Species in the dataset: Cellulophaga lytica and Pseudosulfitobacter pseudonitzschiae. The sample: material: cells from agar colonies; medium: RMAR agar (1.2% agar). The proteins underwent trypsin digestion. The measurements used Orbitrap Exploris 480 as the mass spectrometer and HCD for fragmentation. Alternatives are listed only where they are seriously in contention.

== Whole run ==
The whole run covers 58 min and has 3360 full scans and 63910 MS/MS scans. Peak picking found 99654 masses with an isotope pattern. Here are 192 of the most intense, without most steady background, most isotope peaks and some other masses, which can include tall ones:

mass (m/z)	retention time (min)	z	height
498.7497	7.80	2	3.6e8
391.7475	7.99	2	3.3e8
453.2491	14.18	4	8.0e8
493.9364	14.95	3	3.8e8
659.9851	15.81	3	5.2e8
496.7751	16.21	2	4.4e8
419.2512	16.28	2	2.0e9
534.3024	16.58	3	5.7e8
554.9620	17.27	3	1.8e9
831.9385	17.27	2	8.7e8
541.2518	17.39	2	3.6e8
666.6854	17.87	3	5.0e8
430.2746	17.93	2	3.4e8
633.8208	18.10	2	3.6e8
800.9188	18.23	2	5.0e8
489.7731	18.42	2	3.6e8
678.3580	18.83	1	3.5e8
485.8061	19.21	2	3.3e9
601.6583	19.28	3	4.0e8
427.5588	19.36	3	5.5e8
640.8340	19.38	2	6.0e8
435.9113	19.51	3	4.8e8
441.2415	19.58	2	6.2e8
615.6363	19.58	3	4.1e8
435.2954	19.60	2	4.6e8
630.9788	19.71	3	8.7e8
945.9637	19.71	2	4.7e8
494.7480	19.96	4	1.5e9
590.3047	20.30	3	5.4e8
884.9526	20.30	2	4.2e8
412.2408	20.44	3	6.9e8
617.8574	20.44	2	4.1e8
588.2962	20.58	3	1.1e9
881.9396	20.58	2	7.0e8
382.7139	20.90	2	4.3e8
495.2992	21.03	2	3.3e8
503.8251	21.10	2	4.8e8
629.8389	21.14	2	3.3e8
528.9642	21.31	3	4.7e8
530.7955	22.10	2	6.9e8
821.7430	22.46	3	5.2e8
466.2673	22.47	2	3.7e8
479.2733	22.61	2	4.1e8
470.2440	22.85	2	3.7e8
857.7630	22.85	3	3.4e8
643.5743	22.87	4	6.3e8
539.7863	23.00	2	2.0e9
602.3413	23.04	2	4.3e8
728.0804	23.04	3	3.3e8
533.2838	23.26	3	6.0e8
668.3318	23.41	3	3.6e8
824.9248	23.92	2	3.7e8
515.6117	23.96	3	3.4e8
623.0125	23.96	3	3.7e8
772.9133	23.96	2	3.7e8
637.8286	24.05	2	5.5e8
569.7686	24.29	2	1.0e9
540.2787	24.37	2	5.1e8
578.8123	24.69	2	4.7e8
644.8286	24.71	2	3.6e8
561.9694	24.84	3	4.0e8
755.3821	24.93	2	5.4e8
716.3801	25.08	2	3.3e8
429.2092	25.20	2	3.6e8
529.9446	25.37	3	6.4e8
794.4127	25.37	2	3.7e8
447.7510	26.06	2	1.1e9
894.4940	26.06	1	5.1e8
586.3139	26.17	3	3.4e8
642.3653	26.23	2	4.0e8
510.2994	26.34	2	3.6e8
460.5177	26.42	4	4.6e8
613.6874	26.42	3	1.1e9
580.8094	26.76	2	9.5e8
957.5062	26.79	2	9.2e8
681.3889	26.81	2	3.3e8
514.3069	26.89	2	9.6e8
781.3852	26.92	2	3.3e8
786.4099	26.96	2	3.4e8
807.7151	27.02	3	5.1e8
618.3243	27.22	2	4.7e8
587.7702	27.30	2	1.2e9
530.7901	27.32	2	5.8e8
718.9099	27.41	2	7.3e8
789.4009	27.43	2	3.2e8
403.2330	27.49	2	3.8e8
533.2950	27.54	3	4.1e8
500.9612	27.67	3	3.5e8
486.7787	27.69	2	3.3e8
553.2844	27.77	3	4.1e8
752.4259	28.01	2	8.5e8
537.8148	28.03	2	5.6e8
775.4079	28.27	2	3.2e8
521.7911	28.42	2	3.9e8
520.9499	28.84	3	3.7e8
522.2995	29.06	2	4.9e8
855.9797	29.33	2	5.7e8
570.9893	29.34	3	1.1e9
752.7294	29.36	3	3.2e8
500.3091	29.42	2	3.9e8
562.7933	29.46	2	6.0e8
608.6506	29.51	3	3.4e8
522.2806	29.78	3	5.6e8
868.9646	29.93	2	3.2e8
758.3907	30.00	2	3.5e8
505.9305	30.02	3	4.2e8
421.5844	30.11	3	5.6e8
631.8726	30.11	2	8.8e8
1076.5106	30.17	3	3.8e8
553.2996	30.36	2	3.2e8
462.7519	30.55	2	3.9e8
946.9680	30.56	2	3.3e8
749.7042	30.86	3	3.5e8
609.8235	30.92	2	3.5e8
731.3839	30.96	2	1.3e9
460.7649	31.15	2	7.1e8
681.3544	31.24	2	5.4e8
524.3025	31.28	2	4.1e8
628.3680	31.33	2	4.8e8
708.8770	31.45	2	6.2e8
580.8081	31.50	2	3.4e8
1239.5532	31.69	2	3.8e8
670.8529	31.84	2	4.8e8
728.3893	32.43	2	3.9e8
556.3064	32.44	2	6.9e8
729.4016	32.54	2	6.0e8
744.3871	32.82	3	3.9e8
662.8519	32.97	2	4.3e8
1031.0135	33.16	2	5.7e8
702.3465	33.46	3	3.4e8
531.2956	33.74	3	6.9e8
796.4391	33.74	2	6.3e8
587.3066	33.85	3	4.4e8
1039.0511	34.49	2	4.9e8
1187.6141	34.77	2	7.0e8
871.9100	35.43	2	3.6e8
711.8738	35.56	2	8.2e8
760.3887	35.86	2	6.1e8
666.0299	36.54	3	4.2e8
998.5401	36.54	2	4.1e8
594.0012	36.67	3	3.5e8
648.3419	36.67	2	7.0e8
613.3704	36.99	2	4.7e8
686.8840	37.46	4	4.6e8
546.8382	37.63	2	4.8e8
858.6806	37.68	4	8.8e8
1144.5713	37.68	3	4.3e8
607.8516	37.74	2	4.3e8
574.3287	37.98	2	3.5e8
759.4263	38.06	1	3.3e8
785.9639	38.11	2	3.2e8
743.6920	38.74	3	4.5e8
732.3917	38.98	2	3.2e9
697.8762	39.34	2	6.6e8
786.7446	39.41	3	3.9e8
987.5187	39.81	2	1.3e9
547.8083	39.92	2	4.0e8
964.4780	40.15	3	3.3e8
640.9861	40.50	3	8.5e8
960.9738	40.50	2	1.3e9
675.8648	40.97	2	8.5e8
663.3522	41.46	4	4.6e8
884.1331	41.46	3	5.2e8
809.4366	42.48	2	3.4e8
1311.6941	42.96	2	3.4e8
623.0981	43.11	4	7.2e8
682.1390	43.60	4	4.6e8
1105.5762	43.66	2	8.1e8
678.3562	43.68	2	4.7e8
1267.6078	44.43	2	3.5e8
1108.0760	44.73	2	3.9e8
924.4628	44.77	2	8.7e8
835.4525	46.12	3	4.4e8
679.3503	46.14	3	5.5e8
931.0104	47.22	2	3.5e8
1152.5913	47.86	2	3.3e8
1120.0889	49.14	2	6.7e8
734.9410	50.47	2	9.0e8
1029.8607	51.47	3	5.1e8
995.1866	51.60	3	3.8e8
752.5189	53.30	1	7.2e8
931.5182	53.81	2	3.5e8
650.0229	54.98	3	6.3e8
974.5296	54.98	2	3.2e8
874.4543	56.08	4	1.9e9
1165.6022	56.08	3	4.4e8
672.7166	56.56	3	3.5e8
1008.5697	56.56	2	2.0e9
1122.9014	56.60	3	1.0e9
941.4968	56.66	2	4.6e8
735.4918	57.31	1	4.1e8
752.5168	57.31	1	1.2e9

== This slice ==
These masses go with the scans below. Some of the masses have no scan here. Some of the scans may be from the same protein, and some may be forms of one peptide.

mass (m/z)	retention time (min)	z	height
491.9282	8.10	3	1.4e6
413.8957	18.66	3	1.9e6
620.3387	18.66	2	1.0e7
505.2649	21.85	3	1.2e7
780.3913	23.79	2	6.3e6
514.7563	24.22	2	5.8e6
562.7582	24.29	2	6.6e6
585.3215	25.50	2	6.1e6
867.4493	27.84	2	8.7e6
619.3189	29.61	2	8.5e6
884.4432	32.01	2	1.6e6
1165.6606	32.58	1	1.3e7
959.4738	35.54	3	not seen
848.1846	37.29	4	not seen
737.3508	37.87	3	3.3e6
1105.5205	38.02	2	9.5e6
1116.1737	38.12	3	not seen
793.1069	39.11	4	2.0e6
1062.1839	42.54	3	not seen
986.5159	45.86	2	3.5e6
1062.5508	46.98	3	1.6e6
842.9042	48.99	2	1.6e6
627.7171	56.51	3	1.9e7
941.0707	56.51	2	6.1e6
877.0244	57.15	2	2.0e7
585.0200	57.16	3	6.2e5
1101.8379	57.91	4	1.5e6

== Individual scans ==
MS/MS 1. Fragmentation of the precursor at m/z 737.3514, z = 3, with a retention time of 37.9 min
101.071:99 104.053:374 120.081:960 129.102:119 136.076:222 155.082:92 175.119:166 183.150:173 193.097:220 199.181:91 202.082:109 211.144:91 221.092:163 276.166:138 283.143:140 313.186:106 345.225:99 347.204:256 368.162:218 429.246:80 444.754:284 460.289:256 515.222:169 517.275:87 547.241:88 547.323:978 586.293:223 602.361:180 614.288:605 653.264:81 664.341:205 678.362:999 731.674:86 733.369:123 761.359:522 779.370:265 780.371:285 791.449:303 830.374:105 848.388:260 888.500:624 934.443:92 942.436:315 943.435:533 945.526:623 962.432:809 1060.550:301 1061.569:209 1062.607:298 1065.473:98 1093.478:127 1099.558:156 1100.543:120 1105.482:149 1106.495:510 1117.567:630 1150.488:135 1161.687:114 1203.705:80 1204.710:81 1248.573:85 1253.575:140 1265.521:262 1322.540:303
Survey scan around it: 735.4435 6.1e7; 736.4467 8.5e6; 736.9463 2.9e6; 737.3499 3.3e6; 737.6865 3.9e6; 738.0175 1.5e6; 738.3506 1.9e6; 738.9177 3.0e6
Ion assignments:
678.362  y6
547.323  y5
120.081  imm F
962.432  b8
1117.567  y11
888.500  y8
945.526  y9
614.288  b5
761.359  b6
104.053  imm M
791.449  y7
1322.540  b12
1060.550  y10
444.754  y8^2
1265.521  b11
848.388  b7
460.289  y4
347.204  y3
586.293  a5
183.150  internal-PL-28
515.222  b4
175.119  y1
1099.558  y11-18
276.166  y2
1150.488  b10
1093.478  b9
733.369  a6
1100.543  y11-17
202.082  internal-SN
830.374  b7-18
101.071  imm Q
1065.473  a9
934.443  a8
155.082  internal-GP
211.144  internal-PL
547.241  b9^2
731.674  prec-17^3
653.264  b12-17^2
Possible identities:
  DRDQVFSNMGDGPLMSLATR: 0.99
Source protein: Metallophosphoesterase (Celly_1626, F0RAA6)

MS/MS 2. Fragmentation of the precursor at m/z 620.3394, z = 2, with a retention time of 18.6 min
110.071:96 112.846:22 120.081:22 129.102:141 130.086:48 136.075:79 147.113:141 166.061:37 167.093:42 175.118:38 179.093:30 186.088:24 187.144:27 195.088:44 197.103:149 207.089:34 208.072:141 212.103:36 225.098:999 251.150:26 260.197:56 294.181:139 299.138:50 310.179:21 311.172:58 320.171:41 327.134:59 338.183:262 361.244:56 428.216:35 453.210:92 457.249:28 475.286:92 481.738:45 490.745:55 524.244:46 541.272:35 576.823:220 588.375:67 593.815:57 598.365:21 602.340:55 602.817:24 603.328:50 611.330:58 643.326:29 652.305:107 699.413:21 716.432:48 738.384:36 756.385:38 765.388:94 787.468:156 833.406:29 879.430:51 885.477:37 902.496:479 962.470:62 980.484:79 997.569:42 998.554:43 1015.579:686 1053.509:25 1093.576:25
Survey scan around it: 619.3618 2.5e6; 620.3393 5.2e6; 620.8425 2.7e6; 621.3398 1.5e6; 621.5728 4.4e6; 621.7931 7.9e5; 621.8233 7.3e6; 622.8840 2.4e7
Ion assignments:
225.098  b2
1015.579  y9
902.496  y8
338.183  b3
576.823  y10^2
787.468  y7
197.103  a2
129.102  y1-18
147.113  y1
652.305  b6
110.071  imm H
765.388  b7
453.210  b4
475.286  y4
980.484  b9
588.375  y5
962.470  b9-18
611.330  prec-18^2
260.197  y2
361.244  y3
490.745  b9^2
879.430  b8
716.432  y6
130.086  y1-17
524.244  b5
481.738  b9-18^2
998.554  y9-17
997.569  y9-18
320.171  b3-18
885.477  y8-17
428.216  internal-LDAQ
207.089  b2-18
251.150  internal-HL
Possible identities:
  SHLDAQLNTLK: 0.99
Source protein: Metallophosphoesterase (Celly_1626, F0RAA6)

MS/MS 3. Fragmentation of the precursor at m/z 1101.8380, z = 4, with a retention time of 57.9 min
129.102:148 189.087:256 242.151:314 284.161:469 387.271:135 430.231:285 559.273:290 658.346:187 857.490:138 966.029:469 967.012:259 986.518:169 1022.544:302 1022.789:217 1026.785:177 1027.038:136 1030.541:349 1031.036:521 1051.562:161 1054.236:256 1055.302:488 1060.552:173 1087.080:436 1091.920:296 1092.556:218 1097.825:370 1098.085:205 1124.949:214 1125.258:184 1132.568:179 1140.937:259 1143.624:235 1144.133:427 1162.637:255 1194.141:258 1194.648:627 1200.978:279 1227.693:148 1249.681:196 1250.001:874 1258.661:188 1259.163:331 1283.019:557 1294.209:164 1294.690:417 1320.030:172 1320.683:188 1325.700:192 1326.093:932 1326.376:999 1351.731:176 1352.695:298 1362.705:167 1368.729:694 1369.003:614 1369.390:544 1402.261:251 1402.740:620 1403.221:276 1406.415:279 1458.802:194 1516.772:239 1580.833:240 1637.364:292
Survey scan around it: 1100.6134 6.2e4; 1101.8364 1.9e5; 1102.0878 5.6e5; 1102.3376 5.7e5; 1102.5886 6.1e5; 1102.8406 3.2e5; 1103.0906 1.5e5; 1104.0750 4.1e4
Ion assignments: nothing assigned
Possible identities: no peptide assigned

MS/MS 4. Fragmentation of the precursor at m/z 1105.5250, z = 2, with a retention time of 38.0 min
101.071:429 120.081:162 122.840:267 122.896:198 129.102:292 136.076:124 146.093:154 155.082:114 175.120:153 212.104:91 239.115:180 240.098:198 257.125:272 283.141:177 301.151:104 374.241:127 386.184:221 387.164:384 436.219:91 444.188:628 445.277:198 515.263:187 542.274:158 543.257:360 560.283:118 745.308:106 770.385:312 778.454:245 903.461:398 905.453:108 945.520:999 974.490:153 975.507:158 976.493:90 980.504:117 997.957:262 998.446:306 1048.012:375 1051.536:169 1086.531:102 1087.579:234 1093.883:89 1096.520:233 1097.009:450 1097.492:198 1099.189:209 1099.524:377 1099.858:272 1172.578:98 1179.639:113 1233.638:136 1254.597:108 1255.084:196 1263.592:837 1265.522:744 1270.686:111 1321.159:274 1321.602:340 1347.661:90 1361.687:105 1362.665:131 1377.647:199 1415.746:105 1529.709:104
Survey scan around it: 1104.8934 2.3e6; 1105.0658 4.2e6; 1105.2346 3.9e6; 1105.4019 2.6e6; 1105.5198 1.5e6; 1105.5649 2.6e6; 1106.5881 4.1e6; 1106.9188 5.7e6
The same neutral mass as scan 1, in a different charge state and at about the same time. Recurring here: that scan's b11, y1 and y9.
Ion assignments:
945.520  y9
1265.522  b11
1097.009  prec-17^2
101.071  imm Q
387.164  b3
1048.012  y19^2
1096.520  prec-18^2
120.081  imm F
175.120  y1
1362.665  y13
Possible identities:
  DRDQVFSNMGDGPLMSLATR: 0.90
Source protein: Metallophosphoesterase (Celly_1626, F0RAA6)

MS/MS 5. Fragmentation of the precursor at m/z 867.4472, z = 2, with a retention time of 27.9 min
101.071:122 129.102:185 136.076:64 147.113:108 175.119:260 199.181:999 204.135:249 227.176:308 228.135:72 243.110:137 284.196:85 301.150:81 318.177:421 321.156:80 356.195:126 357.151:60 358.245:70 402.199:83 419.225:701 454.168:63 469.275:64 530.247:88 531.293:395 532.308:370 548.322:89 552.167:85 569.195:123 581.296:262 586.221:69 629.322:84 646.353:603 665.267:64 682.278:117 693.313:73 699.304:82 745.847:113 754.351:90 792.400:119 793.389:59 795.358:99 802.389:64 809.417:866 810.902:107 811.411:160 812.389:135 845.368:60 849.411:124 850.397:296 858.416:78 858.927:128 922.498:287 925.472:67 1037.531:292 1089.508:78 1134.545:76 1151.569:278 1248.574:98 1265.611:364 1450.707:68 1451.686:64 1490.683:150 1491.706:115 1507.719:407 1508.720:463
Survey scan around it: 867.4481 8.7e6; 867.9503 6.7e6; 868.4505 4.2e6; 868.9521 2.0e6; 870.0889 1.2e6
Ion assignments:
199.181  a2
809.417  y7
419.225  y4
646.353  y6
1508.720  y14 isotope
318.177  y3
1507.719  y14
532.308  y5
1265.611  y11
227.176  b2
1037.531  y9
922.498  y8
1151.569  y10
204.135  y2
129.102  y1-18
811.411  y15^2 isotope
1490.683  y14-17
243.110  internal-QN
812.389  b8
858.927  prec-17^2
356.195  internal-IGGQ
101.071  imm Q
745.847  y14-17^2
147.113  y1
810.902  y15^2
795.358  b8-17
1248.574  y11-17
754.351  y14^2
284.196  b3
629.322  y6-17
402.199  y4-17
301.150  y3-17
1134.545  y10-17
228.135  internal-NL
1450.707  y13
925.472  b9
469.275  b5
136.076  imm Y
802.389  y15-17^2
357.151  internal-QNN
Possible identities:
  IIGGQNNDIYNLTNGK: 0.99
Source protein: Metallophosphoesterase (Celly_1626, F0RAA6)

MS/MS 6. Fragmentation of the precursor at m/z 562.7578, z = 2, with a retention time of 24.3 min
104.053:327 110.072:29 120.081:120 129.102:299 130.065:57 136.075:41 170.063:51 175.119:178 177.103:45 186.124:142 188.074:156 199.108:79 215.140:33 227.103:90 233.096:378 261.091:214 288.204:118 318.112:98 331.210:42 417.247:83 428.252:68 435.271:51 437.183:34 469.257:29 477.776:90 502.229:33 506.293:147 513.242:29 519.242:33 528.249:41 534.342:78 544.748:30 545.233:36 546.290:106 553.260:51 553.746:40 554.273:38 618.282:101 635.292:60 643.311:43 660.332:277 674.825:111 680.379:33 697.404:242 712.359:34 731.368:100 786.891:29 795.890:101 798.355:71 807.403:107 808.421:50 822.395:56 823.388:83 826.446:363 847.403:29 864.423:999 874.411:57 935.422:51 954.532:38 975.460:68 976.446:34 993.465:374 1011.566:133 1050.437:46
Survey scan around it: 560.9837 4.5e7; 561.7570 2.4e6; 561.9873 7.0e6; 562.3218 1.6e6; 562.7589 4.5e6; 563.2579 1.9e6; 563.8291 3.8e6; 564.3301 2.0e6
Ion assignments:
864.423  y7
233.096  a2
993.465  y8
104.053  imm M
660.332  y5
261.091  b2
175.119  y1
120.081  imm F
288.204  y2
807.403  y6
546.290  y4
318.112  b3
417.247  y3
975.460  y8-18
643.311  y5-17
553.746  prec-18^2
976.446  y8-17
847.403  y7-17
Possible identities:
  MEGFNEEIR: 0.99
Source protein: Metallophosphoesterase (Celly_1626, F0RAA6)

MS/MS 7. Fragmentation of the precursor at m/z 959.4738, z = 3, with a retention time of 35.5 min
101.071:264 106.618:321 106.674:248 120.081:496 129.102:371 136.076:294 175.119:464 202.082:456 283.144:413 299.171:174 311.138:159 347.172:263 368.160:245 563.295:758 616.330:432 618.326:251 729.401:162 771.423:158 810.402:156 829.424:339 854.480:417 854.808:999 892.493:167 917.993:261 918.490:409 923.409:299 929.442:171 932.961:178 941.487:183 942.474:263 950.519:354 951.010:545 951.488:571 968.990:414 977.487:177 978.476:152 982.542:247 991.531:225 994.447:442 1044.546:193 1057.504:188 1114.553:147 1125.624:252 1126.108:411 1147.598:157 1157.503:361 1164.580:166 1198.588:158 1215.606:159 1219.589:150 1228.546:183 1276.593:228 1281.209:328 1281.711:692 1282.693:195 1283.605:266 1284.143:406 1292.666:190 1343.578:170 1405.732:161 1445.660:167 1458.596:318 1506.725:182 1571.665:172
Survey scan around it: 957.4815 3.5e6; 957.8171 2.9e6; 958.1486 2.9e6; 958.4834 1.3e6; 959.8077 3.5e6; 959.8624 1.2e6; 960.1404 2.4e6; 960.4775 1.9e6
Ion assignments:
120.081  imm F
616.330  y5
283.144  a2
129.102  y1-18
136.076  imm Y
101.071  imm Q
368.160  b3
1044.546  y9
1292.666  y11
729.401  y6
1405.732  y12
311.138  b2
1198.588  y20^2
Possible identities:
  FYGLDQDNNEKFLFTSEVLPEDKK: 0.90
Source protein: Metallophosphoesterase (Celly_1626, F0RAA6)
Another precursor seems to contribute: ANLLGYATHANFVLEER (2+, m/z 959.50): y1 175.119, b3 299.171, y9 1114.553, y10 1215.606, y13 1506.725

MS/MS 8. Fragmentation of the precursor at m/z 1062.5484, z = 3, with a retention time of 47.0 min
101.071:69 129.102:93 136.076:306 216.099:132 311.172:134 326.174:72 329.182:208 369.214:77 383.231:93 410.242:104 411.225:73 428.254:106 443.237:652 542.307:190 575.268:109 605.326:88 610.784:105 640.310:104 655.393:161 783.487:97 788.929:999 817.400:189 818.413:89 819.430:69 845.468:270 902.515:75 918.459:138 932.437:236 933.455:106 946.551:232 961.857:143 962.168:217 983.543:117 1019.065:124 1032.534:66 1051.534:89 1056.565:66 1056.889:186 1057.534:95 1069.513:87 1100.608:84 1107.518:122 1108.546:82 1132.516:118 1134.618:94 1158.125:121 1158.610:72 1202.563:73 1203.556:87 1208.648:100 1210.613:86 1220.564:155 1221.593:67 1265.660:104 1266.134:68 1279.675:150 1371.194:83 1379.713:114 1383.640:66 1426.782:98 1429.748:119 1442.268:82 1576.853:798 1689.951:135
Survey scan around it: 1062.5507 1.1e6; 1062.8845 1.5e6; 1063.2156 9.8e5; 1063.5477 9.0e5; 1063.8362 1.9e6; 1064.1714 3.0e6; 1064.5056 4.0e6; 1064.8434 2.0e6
Ion assignments:
788.929  y14^2
1576.853  y14
443.237  y4
136.076  imm Y
845.468  y15^2
946.551  y8
329.182  b3
542.307  y5
1056.889  prec-17^3
655.393  y6
1220.564  b11
1279.675  y11
1689.951  y15
311.172  b3-18
216.099  b2
1019.065  y18^2
983.543  y17^2
1379.713  y24^2
428.254  b4
410.242  b4-18
1208.648  y10
783.487  y7
1203.556  b11-18 isotope
1100.608  y19^2
1371.194  y24-17^2
369.214  internal-PSLA
411.225  b4-17
1202.563  b11-18
101.071  a1
1266.134  b22^2
1383.640  b12
Possible identities:
  QSLVNDSQNYAYIIPSLAFDYKLVPNGR: 0.99
Source protein: Metallophosphoesterase (Celly_1626, F0RAA6)

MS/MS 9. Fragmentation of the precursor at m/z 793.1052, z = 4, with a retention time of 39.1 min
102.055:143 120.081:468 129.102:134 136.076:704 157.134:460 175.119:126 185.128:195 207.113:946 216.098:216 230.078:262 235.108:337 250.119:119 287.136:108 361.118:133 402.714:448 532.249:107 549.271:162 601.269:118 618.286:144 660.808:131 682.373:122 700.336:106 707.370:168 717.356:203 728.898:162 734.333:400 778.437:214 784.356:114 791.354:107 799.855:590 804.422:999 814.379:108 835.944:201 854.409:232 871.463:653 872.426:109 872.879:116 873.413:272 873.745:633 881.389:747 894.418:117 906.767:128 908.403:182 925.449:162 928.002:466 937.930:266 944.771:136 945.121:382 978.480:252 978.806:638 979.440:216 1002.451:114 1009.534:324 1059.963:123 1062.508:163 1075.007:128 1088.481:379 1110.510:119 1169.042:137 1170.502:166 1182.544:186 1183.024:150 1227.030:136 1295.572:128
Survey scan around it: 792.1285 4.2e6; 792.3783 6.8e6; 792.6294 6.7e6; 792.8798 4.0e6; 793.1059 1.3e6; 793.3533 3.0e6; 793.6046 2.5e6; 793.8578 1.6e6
Ion assignments:
881.389  y15^2
136.076  imm Y
799.855  y14^2
120.081  imm F
157.134  a2
734.333  y13^2
1088.481  y19^2
937.930  y16^2
854.409  y8
717.356  b7
185.128  b2
1062.508  y10
925.449  y9
618.286  b6
102.055  imm E
1227.030  y21^2
129.102  y1-18
660.808  y12^2
1059.963  y18^2
601.269  b6-17
872.879  y15-17^2
1002.451  y17^2
814.379  b8-17
700.336  b7-17
Possible identities:
  ALGDFNVNYGDELYMFEEHAGDNHGNLK: 0.99
Source protein: Metallophosphoesterase (Celly_1626, F0RAA6)

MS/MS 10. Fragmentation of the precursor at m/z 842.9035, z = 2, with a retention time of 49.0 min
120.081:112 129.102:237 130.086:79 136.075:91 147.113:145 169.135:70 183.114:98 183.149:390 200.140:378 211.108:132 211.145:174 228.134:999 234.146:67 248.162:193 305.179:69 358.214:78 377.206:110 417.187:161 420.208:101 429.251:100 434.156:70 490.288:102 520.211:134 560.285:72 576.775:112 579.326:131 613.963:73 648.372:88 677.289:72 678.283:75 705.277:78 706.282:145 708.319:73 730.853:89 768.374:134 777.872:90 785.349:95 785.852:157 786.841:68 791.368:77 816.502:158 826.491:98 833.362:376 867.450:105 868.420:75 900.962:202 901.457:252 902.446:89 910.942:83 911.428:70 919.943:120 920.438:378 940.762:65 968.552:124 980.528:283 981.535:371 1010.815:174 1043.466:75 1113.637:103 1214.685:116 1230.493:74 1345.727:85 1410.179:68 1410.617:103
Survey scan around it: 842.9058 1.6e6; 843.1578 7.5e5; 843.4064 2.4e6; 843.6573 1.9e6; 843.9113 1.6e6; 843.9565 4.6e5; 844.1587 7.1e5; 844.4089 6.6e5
Ion assignments: nothing assigned
Possible identities: unidentified

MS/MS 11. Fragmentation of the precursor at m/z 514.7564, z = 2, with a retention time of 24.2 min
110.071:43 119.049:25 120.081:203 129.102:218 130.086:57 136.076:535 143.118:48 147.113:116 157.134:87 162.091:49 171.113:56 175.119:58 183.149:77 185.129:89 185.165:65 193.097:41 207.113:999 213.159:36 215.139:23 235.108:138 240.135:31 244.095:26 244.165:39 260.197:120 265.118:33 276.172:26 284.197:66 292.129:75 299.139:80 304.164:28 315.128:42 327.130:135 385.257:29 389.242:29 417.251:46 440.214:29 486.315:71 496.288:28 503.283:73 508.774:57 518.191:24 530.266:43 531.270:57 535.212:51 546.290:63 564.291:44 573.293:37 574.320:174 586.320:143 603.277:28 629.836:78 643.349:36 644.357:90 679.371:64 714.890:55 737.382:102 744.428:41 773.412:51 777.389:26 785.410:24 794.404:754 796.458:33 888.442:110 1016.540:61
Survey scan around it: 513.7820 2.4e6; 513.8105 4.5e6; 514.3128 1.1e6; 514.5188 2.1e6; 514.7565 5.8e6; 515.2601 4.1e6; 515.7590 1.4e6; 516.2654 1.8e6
Ion assignments:
207.113  a2
794.404  y7
136.076  imm Y
129.102  y1-18
120.081  imm F
574.320  y5
235.108  b2
260.197  y2
147.113  y1
737.382  y6
292.129  b3
503.283  y4
130.086  y1-17
315.128  internal-ANE
389.242  y3
244.095  internal-NE
Possible identities:
  SFGYANELK: 0.99
Source protein: Metallophosphoesterase (Celly_1626, F0RAA6)
Another precursor seems to contribute: IAVIEKDNIELER (3+, m/z 514.62): y1 175.119, b2 185.129, b3 284.197, y2 304.164, y4 546.290, y6 773.412, y7 888.442, y8 1016.540

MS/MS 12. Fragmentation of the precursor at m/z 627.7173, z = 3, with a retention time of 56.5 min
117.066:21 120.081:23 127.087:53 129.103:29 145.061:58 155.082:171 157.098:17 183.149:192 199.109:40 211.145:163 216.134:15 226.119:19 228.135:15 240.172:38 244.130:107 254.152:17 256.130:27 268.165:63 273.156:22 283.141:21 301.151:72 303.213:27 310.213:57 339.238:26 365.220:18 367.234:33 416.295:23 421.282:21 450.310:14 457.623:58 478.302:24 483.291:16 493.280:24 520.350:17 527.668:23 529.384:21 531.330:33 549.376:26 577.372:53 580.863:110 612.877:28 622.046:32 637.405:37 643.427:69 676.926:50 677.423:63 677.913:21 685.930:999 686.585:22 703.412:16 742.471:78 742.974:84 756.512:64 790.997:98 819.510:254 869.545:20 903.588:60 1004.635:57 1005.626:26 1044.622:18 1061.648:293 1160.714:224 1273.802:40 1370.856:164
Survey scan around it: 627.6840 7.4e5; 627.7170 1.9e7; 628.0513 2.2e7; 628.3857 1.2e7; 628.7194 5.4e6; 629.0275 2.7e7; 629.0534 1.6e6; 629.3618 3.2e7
Ion assignments:
685.930  y12^2
1061.648  y9
819.510  y15^2
1160.714  y10
183.149  internal-PL-28
155.082  internal-GP
1370.856  y12
211.145  internal-PL
580.863  y10^2
244.130  b3
790.997  y14^2
742.974  y13^2 isotope
742.471  y13^2
301.151  b4
643.427  y5
756.512  y6
268.165  internal-GPL
677.423  y12-17^2
903.588  y7
145.061  b2
1004.635  y8
310.213  internal-PIV
577.372  internal-PLPIVG
127.087  internal-GP-28
676.926  y12-18^2
1273.802  y11
637.405  y11^2
531.330  y9^2
367.234  internal-VGPL
622.046  prec-17^3
129.103  y1-18
303.213  y2
493.280  b6-18
416.295  y3
120.081  imm F
273.156  a4
529.384  y4
117.066  a2
283.141  b4-18
421.282  internal-PLPI
226.119  b3-18
365.220  internal-GPLP
1044.622  y9-17
157.098  internal-GV
254.152  internal-VGP
520.350  internal-PLPIV
703.412  b8-18
228.135  internal-LN
216.134  a3
Possible identities:
  SGVGPLPIVGTFLNLLRK: 0.99
Source protein: Metallophosphoesterase (Celly_1626, F0RAA6)

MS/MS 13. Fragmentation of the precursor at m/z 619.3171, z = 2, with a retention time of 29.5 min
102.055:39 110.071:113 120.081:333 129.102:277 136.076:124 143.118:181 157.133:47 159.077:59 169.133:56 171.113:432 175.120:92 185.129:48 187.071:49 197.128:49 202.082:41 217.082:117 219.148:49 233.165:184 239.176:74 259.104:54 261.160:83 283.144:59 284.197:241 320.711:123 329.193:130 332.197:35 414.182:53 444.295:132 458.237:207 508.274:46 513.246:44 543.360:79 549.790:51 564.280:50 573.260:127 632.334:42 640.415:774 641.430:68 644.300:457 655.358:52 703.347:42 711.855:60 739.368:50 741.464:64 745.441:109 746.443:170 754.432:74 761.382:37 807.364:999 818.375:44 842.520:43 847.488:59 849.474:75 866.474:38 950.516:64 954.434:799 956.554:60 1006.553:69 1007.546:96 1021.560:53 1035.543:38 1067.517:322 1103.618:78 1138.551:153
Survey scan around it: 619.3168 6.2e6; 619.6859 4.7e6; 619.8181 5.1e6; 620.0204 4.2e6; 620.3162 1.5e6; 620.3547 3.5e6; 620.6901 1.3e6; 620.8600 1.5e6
Ion assignments:
807.364  y7
954.434  y8
644.300  y6
171.113  b2
120.081  imm F
1067.517  y9
284.197  b3
458.237  y4
233.165  internal-LF-28
143.118  a2
1138.551  y10
329.193  y3
573.260  y5
136.076  imm Y
175.120  y1
261.160  internal-LF
159.077  internal-AD-28
187.071  internal-AD
185.129  internal-AL
157.133  internal-AL-28
102.055  imm E
332.197  internal-ALF
Possible identities:
  VALFYADEGPR: 0.99
Source protein: Metallophosphoesterase (Celly_1626, F0RAA6)

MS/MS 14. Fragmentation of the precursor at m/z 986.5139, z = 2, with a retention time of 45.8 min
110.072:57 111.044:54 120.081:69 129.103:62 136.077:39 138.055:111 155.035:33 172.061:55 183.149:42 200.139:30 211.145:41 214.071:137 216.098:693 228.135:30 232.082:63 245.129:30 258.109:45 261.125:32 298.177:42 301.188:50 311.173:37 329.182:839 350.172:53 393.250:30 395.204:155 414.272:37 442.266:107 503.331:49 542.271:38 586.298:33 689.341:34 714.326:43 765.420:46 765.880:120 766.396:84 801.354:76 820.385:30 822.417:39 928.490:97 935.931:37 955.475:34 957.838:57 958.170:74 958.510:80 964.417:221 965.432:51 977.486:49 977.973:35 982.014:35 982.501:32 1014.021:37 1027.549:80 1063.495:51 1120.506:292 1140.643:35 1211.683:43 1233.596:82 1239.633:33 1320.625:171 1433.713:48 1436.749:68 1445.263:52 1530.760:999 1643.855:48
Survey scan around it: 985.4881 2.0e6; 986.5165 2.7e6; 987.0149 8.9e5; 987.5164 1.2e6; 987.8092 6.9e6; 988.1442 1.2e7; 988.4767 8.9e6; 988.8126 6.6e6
Ion assignments:
1530.760  y14
329.182  b3
216.098  b2
1120.506  y10
964.417  y8
1320.625  y12
395.204  y3
765.880  y14^2
442.266  b4
1233.596  y11
801.354  y7
120.081  imm F
350.172  internal-VYS
1063.495  y9
301.188  a3
1433.713  y13
1643.855  y15
714.326  y6
298.177  internal-PLS
183.149  internal-IP-28
211.145  internal-IP
136.077  imm Y
311.173  b3-18
414.272  a4
200.139  internal-NI-28
228.135  internal-NI
Possible identities:
  TNIIPLSLGVYSGFDYGR: 0.99
Source protein: Metallophosphoesterase (Celly_1626, F0RAA6)

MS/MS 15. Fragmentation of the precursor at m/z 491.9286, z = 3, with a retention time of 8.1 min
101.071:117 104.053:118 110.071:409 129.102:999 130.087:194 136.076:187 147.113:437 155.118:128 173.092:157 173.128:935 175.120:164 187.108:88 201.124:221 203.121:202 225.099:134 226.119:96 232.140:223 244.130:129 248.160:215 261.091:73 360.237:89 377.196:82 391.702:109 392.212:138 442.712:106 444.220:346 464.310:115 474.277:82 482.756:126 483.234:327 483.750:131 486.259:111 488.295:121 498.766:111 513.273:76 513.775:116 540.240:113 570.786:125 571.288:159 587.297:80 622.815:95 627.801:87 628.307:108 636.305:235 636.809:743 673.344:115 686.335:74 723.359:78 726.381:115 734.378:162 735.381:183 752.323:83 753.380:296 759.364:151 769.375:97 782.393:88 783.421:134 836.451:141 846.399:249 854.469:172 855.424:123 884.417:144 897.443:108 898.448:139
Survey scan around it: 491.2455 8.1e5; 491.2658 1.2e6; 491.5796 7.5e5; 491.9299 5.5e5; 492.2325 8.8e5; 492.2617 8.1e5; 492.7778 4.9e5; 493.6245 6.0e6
Ion assignments:
175.120  y1
488.295  y4
101.071  imm Q
673.344  y13^2
622.815  y12^2
360.237  y3
587.297  y11^2
Possible identities:
  KTAGPSSEDLQGKR: 0.90
Source protein: Metallophosphoesterase (Celly_1626, F0RAA6)

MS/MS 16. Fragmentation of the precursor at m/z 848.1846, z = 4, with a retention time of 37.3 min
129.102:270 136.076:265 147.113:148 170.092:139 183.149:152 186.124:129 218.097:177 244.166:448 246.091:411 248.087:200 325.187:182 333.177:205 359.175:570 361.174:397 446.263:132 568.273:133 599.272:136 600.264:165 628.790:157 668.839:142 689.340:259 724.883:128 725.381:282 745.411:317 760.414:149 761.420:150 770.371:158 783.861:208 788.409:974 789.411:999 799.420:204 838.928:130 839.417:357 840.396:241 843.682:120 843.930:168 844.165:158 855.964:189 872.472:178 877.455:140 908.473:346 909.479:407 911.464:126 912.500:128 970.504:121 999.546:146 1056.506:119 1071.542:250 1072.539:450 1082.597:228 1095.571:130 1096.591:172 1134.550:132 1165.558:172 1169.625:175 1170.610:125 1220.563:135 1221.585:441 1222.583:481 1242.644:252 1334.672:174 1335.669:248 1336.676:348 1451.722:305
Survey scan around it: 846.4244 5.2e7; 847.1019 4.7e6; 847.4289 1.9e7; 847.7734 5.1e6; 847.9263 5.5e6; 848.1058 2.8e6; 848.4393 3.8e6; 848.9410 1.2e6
Ion assignments:
129.102  y1-18
136.076  imm Y
1242.644  y23-17^2
840.396  b14^2
1082.597  y10
783.861  b13^2
799.420  y16^2
855.964  y17^2
872.472  y8
1169.625  y11
843.930  prec-17^4
628.790  b11^2
147.113  y1
912.500  y18^2
843.682  prec-18^4
Possible identities:
  DTTTNKDIEHTFYLIGDAGKSPINGMNPVLK: 0.90
Source protein: Metallophosphoesterase (Celly_1626, F0RAA6)

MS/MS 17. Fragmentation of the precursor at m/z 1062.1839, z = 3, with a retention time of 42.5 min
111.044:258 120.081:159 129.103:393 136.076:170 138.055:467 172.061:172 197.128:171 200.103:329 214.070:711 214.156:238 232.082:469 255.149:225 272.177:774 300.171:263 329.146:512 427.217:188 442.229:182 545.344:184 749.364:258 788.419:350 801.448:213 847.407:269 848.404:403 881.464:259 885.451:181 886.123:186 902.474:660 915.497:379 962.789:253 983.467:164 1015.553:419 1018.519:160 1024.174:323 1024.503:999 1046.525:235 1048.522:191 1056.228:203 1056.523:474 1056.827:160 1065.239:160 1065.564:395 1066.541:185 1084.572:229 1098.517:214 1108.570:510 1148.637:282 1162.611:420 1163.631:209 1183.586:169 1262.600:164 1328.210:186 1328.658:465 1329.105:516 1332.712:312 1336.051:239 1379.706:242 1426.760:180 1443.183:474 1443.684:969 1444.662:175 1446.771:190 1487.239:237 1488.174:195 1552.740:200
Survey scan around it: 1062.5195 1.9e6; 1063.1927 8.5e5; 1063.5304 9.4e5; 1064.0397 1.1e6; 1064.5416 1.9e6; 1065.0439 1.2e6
Ion assignments:
1443.684  y27^2 isotope
272.177  a2
902.474  y9
1443.183  y27^2
1056.523  prec-17^3
1162.611  y11
1015.553  y10
788.419  y8
1332.712  y13
300.171  b2
1446.771  y15
545.344  y5
885.451  y9-17
136.076  imm Y
120.081  imm F
Possible identities:
  WLPTEDSDEWKTSYGGGIFLNGADVISAR: 0.90
Source protein: Metallophosphoesterase (Celly_1626, F0RAA6)

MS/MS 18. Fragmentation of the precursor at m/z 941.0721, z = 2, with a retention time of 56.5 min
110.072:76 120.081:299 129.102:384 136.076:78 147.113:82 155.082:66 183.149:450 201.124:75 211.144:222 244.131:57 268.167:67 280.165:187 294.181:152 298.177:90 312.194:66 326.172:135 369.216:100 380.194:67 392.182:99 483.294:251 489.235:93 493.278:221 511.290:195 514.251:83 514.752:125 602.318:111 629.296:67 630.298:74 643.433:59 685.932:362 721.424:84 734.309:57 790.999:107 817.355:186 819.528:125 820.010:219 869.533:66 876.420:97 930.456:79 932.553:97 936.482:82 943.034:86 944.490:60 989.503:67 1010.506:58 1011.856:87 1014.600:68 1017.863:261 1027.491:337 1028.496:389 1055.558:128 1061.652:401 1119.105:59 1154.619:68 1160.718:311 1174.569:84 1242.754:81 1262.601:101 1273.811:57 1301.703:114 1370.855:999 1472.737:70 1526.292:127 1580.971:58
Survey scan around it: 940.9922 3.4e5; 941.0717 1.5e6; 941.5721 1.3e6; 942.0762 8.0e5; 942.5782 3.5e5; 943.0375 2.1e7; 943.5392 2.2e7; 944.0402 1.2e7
The same neutral mass as scan 12, in a different charge state and at about the same time. Recurring here: scan 12's b3, y5, y9, y10, y11, y12, y12^2 and y14^2.
Ion assignments:
1370.855  y12
1061.652  y9
129.102  y1-18
685.932  y12^2
1160.718  y10
120.081  imm F
483.294  a6
493.278  b6-18
511.290  b6
790.999  y14^2
932.553  prec-17^2
721.424  b8
147.113  y1
268.167  internal-GPL
380.194  b5-18
643.433  y5
1273.811  y11
244.131  b3
Possible identities:
  SGVGPLPIVGTFLNLLRK: 0.90
Source protein: Metallophosphoesterase (Celly_1626, F0RAA6)

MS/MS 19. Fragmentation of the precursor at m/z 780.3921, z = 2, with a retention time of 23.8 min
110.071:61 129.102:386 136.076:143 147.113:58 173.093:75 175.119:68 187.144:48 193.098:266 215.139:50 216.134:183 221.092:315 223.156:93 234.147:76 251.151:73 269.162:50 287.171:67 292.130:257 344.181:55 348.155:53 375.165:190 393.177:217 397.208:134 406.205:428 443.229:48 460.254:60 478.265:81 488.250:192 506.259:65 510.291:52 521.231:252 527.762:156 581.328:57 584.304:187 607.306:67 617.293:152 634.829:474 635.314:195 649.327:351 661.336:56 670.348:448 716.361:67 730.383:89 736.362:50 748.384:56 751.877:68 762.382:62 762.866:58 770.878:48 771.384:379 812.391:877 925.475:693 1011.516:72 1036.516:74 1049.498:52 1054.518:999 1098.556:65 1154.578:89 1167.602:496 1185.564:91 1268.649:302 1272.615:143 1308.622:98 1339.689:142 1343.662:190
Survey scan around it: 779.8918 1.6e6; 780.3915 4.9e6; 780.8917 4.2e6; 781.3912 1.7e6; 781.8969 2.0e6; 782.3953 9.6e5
Ion assignments:
1054.518  y9
812.391  y7
925.475  y8
1167.602  y10
634.829  y11^2
670.348  y12^2
406.205  y4
771.384  prec-18^2
649.327  y6
221.092  b2
1268.649  y11
193.098  a2
292.130  b3
521.231  y5
393.177  b4
488.250  b5-18
375.165  b4-18
584.304  y10^2
527.762  y9^2
617.293  b6-18
136.076  imm Y
1339.689  y12
730.383  b7-18
1154.578  b10
478.265  a5
173.093  internal-AT
1036.516  y9-18
175.119  y1
751.877  y13^2
506.259  b5
748.384  b7
661.336  y12-18^2
344.181  internal-TLE
215.139  internal-TL
187.144  internal-TL-28
Possible identities:
  GYATLEIYKDGSSR: 0.99
Source protein: Metallophosphoesterase (Celly_1626, F0RAA6)

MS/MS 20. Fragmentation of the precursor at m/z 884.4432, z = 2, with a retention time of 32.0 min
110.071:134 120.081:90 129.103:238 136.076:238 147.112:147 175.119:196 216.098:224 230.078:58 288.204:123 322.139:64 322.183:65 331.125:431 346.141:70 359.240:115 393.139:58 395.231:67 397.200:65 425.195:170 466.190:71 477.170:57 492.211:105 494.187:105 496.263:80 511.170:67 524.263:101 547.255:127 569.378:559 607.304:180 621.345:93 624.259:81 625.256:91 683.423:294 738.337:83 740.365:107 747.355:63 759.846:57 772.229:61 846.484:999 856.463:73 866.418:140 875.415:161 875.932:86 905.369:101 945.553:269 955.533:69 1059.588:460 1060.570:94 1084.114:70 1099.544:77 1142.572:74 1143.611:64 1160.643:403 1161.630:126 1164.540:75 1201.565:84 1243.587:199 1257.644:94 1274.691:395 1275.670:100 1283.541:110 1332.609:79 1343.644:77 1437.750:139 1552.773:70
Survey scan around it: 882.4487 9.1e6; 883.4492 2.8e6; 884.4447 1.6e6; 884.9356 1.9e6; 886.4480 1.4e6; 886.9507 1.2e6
Ion assignments:
846.484  y7
569.378  y5
1059.588  y9
331.125  b3
1160.643  y10
1274.691  y11
683.423  y6
945.553  y8
136.076  imm Y
216.098  b2
175.119  y1
1437.750  y12
288.204  y2
359.240  y3
494.187  b4
905.369  b8-17
1257.644  y11-17
875.932  prec-17^2
466.190  a4
1552.773  y13
1143.611  y10-17
230.078  internal-ND
393.139  internal-NDY
Possible identities:
  TNDYNTNVYNPLAIR: 0.99
Source protein: Metallophosphoesterase (Celly_1626, F0RAA6)

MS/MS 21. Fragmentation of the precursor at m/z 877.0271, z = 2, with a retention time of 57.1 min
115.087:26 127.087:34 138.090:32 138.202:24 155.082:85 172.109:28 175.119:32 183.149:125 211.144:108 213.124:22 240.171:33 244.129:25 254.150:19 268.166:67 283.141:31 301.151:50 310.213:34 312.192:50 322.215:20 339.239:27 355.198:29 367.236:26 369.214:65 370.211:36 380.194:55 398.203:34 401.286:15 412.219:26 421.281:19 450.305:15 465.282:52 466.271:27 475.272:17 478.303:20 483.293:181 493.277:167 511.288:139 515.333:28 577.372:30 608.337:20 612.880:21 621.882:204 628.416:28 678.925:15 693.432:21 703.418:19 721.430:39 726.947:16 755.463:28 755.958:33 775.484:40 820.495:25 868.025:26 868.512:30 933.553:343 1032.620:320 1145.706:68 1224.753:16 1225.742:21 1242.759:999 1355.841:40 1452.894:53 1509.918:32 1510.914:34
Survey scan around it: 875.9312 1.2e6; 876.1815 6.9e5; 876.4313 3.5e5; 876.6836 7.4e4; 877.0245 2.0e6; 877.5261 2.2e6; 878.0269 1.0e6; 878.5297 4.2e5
Relative to scan 18, the neutral mass is about 128.09 Da lighter. Shared peaks include scan 18's b3, b6 and b8. Moved by the same mass: scan 18's y5 to 515.333 (y4 here), y9 to 933.553 (y8 here), y10 to 1032.620 (y9 here), y11 to 1145.706 (y10 here), y12 to 1242.759 (y11 here).
Ion assignments:
1242.759  y11
933.553  y8
1032.620  y9
621.882  y11^2
483.293  a6
493.277  b6-18
511.288  b6
183.149  internal-PL-28
211.144  internal-PL
155.082  internal-GP
1145.706  y10
268.166  internal-GPL
380.194  b5-18
1452.894  y13
301.151  b4
775.484  y6
1355.841  y12
721.430  b8
370.211  a5
310.213  internal-PIV
398.203  b5
1510.914  y14 isotope
127.087  internal-GP-28
755.958  y14^2 isotope
175.119  y1
1509.918  y14
283.141  b4-18
577.372  internal-PLPIVG
868.512  prec-17^2
515.333  y4
628.416  y5
755.463  y14^2
868.025  prec-18^2
367.236  internal-VGPL
244.129  b3
820.495  b9
693.432  a8
612.880  y11-18^2
1225.742  y11-17
608.337  b7
254.150  internal-VGP
703.418  b8-18
421.281  internal-PLPI
1224.753  y11-18
726.947  y13^2
401.286  y3
Possible identities:
  SGVGPLPIVGTFLNLLR: 0.99
Source protein: Metallophosphoesterase (Celly_1626, F0RAA6)

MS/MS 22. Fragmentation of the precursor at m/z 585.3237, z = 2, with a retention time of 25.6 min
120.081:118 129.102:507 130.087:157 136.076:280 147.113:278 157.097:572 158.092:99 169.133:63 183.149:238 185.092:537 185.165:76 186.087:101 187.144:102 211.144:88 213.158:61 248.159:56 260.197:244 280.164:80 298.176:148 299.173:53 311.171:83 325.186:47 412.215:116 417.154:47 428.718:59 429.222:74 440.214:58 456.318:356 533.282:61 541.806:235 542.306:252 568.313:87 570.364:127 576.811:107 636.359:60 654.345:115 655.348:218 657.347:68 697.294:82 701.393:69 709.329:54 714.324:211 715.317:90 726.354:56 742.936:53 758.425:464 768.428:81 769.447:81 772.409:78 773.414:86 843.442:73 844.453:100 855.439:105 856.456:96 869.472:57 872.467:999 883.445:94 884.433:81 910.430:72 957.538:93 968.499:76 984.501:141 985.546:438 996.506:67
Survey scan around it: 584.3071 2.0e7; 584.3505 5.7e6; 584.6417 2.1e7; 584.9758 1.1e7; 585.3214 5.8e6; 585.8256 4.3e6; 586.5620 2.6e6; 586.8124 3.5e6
Ion assignments:
872.467  y8
157.097  a2
185.092  b2
129.102  y1-18
758.425  y7
985.546  y9
456.318  y4
147.113  y1
542.306  y10^2 isotope
260.197  y2
183.149  internal-PI-28
541.806  y10^2
714.324  b7
130.087  y1-17
298.176  b3
570.364  y5
412.215  b4
576.811  prec-17^2
855.439  y8-17
211.144  internal-PI
311.171  internal-NPV
697.294  b7-17
280.164  b3-18
185.165  internal-VL-28
213.158  internal-VL
417.154  internal-NGMN
325.186  internal-PIN
Possible identities:
  SPINGMNPVLK: 0.99
Source protein: Metallophosphoesterase (Celly_1626, F0RAA6)

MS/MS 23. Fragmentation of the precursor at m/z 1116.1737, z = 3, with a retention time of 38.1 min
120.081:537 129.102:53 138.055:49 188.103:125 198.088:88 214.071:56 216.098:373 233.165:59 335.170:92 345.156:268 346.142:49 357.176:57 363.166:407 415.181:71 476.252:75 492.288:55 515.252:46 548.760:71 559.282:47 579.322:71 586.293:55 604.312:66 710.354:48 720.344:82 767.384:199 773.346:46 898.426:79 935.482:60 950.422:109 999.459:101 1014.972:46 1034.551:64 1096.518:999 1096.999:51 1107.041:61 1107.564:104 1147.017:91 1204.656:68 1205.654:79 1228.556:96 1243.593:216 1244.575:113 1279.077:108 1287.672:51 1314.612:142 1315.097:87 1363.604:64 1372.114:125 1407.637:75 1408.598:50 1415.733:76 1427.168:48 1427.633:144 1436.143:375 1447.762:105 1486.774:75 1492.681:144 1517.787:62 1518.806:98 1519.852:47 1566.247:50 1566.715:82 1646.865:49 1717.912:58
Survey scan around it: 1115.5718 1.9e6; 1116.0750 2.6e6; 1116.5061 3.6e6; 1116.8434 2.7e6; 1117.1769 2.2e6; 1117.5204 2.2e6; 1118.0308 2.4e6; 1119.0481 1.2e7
Ion assignments:
1096.518  y10
120.081  imm F
363.166  b3
1436.143  y26^2
216.098  b2
345.156  b3-18
1243.593  y11
767.384  y7
1427.633  y26-17^2
1492.681  y27^2
1314.612  y12
188.103  a2
1372.114  y24^2
1279.077  y22^2
999.459  y9
1228.556  y21^2
335.170  a3
1147.017  y20^2
198.088  b2-18
898.426  y8
476.252  b4
1407.637  y25^2
548.760  y10^2
579.322  y5
604.312  b6
1363.604  y24-17^2
357.176  internal-LGAD
492.288  y4
586.293  b6-18
129.102  y1-18
346.142  b3-17
710.354  y6
773.346  b8-17
1014.972  y18^2
Possible identities:
  NTFLGADATYTYENKDNNAFPTMGMSTMIK: 0.99
Source protein: Metallophosphoesterase (Celly_1626, F0RAA6)

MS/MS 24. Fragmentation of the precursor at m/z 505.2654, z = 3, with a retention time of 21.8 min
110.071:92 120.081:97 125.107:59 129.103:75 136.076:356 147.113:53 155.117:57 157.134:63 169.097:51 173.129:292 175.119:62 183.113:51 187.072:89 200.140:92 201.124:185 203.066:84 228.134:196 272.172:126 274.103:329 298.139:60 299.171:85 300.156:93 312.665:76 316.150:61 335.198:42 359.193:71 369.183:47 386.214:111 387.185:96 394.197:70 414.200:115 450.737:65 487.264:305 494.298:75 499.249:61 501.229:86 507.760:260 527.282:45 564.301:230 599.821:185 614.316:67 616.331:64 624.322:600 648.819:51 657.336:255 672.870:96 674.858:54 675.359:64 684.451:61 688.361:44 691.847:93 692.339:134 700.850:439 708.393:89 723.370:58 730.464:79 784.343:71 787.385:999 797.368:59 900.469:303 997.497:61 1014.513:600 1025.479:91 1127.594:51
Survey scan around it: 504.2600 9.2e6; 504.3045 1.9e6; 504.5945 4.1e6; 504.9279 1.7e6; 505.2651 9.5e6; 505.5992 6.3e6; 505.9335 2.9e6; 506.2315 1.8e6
Ion assignments:
787.385  y6
624.322  y5
1014.513  y8
700.850  y12^2
136.076  imm Y
274.103  internal-SDA
487.264  y4
900.469  y7
173.129  a2
507.760  y8^2
657.336  y11^2
564.301  y9^2
228.134  internal-IN
201.124  b2
599.821  y10^2
692.339  y12-17^2
272.172  y2
414.200  internal-DAIN
386.214  y3
387.185  b4
691.847  y12-18^2
300.156  internal-DAI
110.071  imm H
200.140  internal-IN-28
187.072  internal-DA
299.171  internal-AIN
203.066  internal-SD
312.665  y5^2
359.193  a4
394.197  y6^2
614.316  b6
450.737  y7^2
175.119  y1
316.150  b3
499.249  y8-17^2
298.139  b3-18
1127.594  y9
648.819  y11-17^2
183.113  b2-18
Possible identities:
  LSDAINIYHTNPR: 0.99
Source protein: Metallophosphoesterase (Celly_1626, F0RAA6)

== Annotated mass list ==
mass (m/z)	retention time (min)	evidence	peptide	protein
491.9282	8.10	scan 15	KTAGPSSEDLQGKR	Metallophosphoesterase (F0RAA6)
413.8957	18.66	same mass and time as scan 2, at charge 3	SHLDAQLNTLK	Metallophosphoesterase (F0RAA6)
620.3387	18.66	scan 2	SHLDAQLNTLK	Metallophosphoesterase (F0RAA6)
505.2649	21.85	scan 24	LSDAINIYHTNPR	Metallophosphoesterase (F0RAA6)
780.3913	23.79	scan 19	GYATLEIYKDGSSR	Metallophosphoesterase (F0RAA6)
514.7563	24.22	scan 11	SFGYANELK	Metallophosphoesterase (F0RAA6)
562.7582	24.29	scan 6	MEGFNEEIR	Metallophosphoesterase (F0RAA6)
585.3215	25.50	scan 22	SPINGMNPVLK	Metallophosphoesterase (F0RAA6)
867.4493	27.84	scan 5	IIGGQNNDIYNLTNGK	Metallophosphoesterase (F0RAA6)
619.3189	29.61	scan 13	VALFYADEGPR	Metallophosphoesterase (F0RAA6)
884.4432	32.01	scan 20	TNDYNTNVYNPLAIR	Metallophosphoesterase (F0RAA6)
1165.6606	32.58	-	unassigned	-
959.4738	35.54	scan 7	FYGLDQDNNEKFLFTSEVLPEDKK	Metallophosphoesterase (F0RAA6)
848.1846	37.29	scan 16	DTTTNKDIEHTFYLIGDAGKSPINGMNPVLK	Metallophosphoesterase (F0RAA6)
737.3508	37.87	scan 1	DRDQVFSNMGDGPLMSLATR	Metallophosphoesterase (F0RAA6)
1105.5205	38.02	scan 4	DRDQVFSNMGDGPLMSLATR	Metallophosphoesterase (F0RAA6)
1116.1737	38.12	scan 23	NTFLGADATYTYENKDNNAFPTMGMSTMIK	Metallophosphoesterase (F0RAA6)
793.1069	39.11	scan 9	ALGDFNVNYGDELYMFEEHAGDNHGNLK	Metallophosphoesterase (F0RAA6)
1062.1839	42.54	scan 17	WLPTEDSDEWKTSYGGGIFLNGADVISAR	Metallophosphoesterase (F0RAA6)
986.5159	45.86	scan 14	TNIIPLSLGVYSGFDYGR	Metallophosphoesterase (F0RAA6)
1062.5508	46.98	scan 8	QSLVNDSQNYAYIIPSLAFDYKLVPNGR	Metallophosphoesterase (F0RAA6)
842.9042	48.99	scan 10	unassigned	-
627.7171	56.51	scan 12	SGVGPLPIVGTFLNLLRK	Metallophosphoesterase (F0RAA6)
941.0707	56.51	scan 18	SGVGPLPIVGTFLNLLRK	Metallophosphoesterase (F0RAA6)
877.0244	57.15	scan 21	SGVGPLPIVGTFLNLLR	Metallophosphoesterase (F0RAA6)
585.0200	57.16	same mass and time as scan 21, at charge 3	SGVGPLPIVGTFLNLLR	Metallophosphoesterase (F0RAA6)
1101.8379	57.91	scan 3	unassigned	-

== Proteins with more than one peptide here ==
- Scans 1, 2, 4, 5, 6, 7, 8, 9, 11, 12, 13, 14, 15, 16, 17, 18, 19, 20, 21, 22, 23 and 24: 20 peptides of Metallophosphoesterase (Celly_1626, F0RAA6). These scans cover residues 35-65, 107-117, 250-280, 344-357, 360-383, 521-533, 542-578, 639-658, 666-674, 837-852, 877-891, 1050-1079, 1084-1111, 1171-1188 and 1190-1229 of its 1238 residues.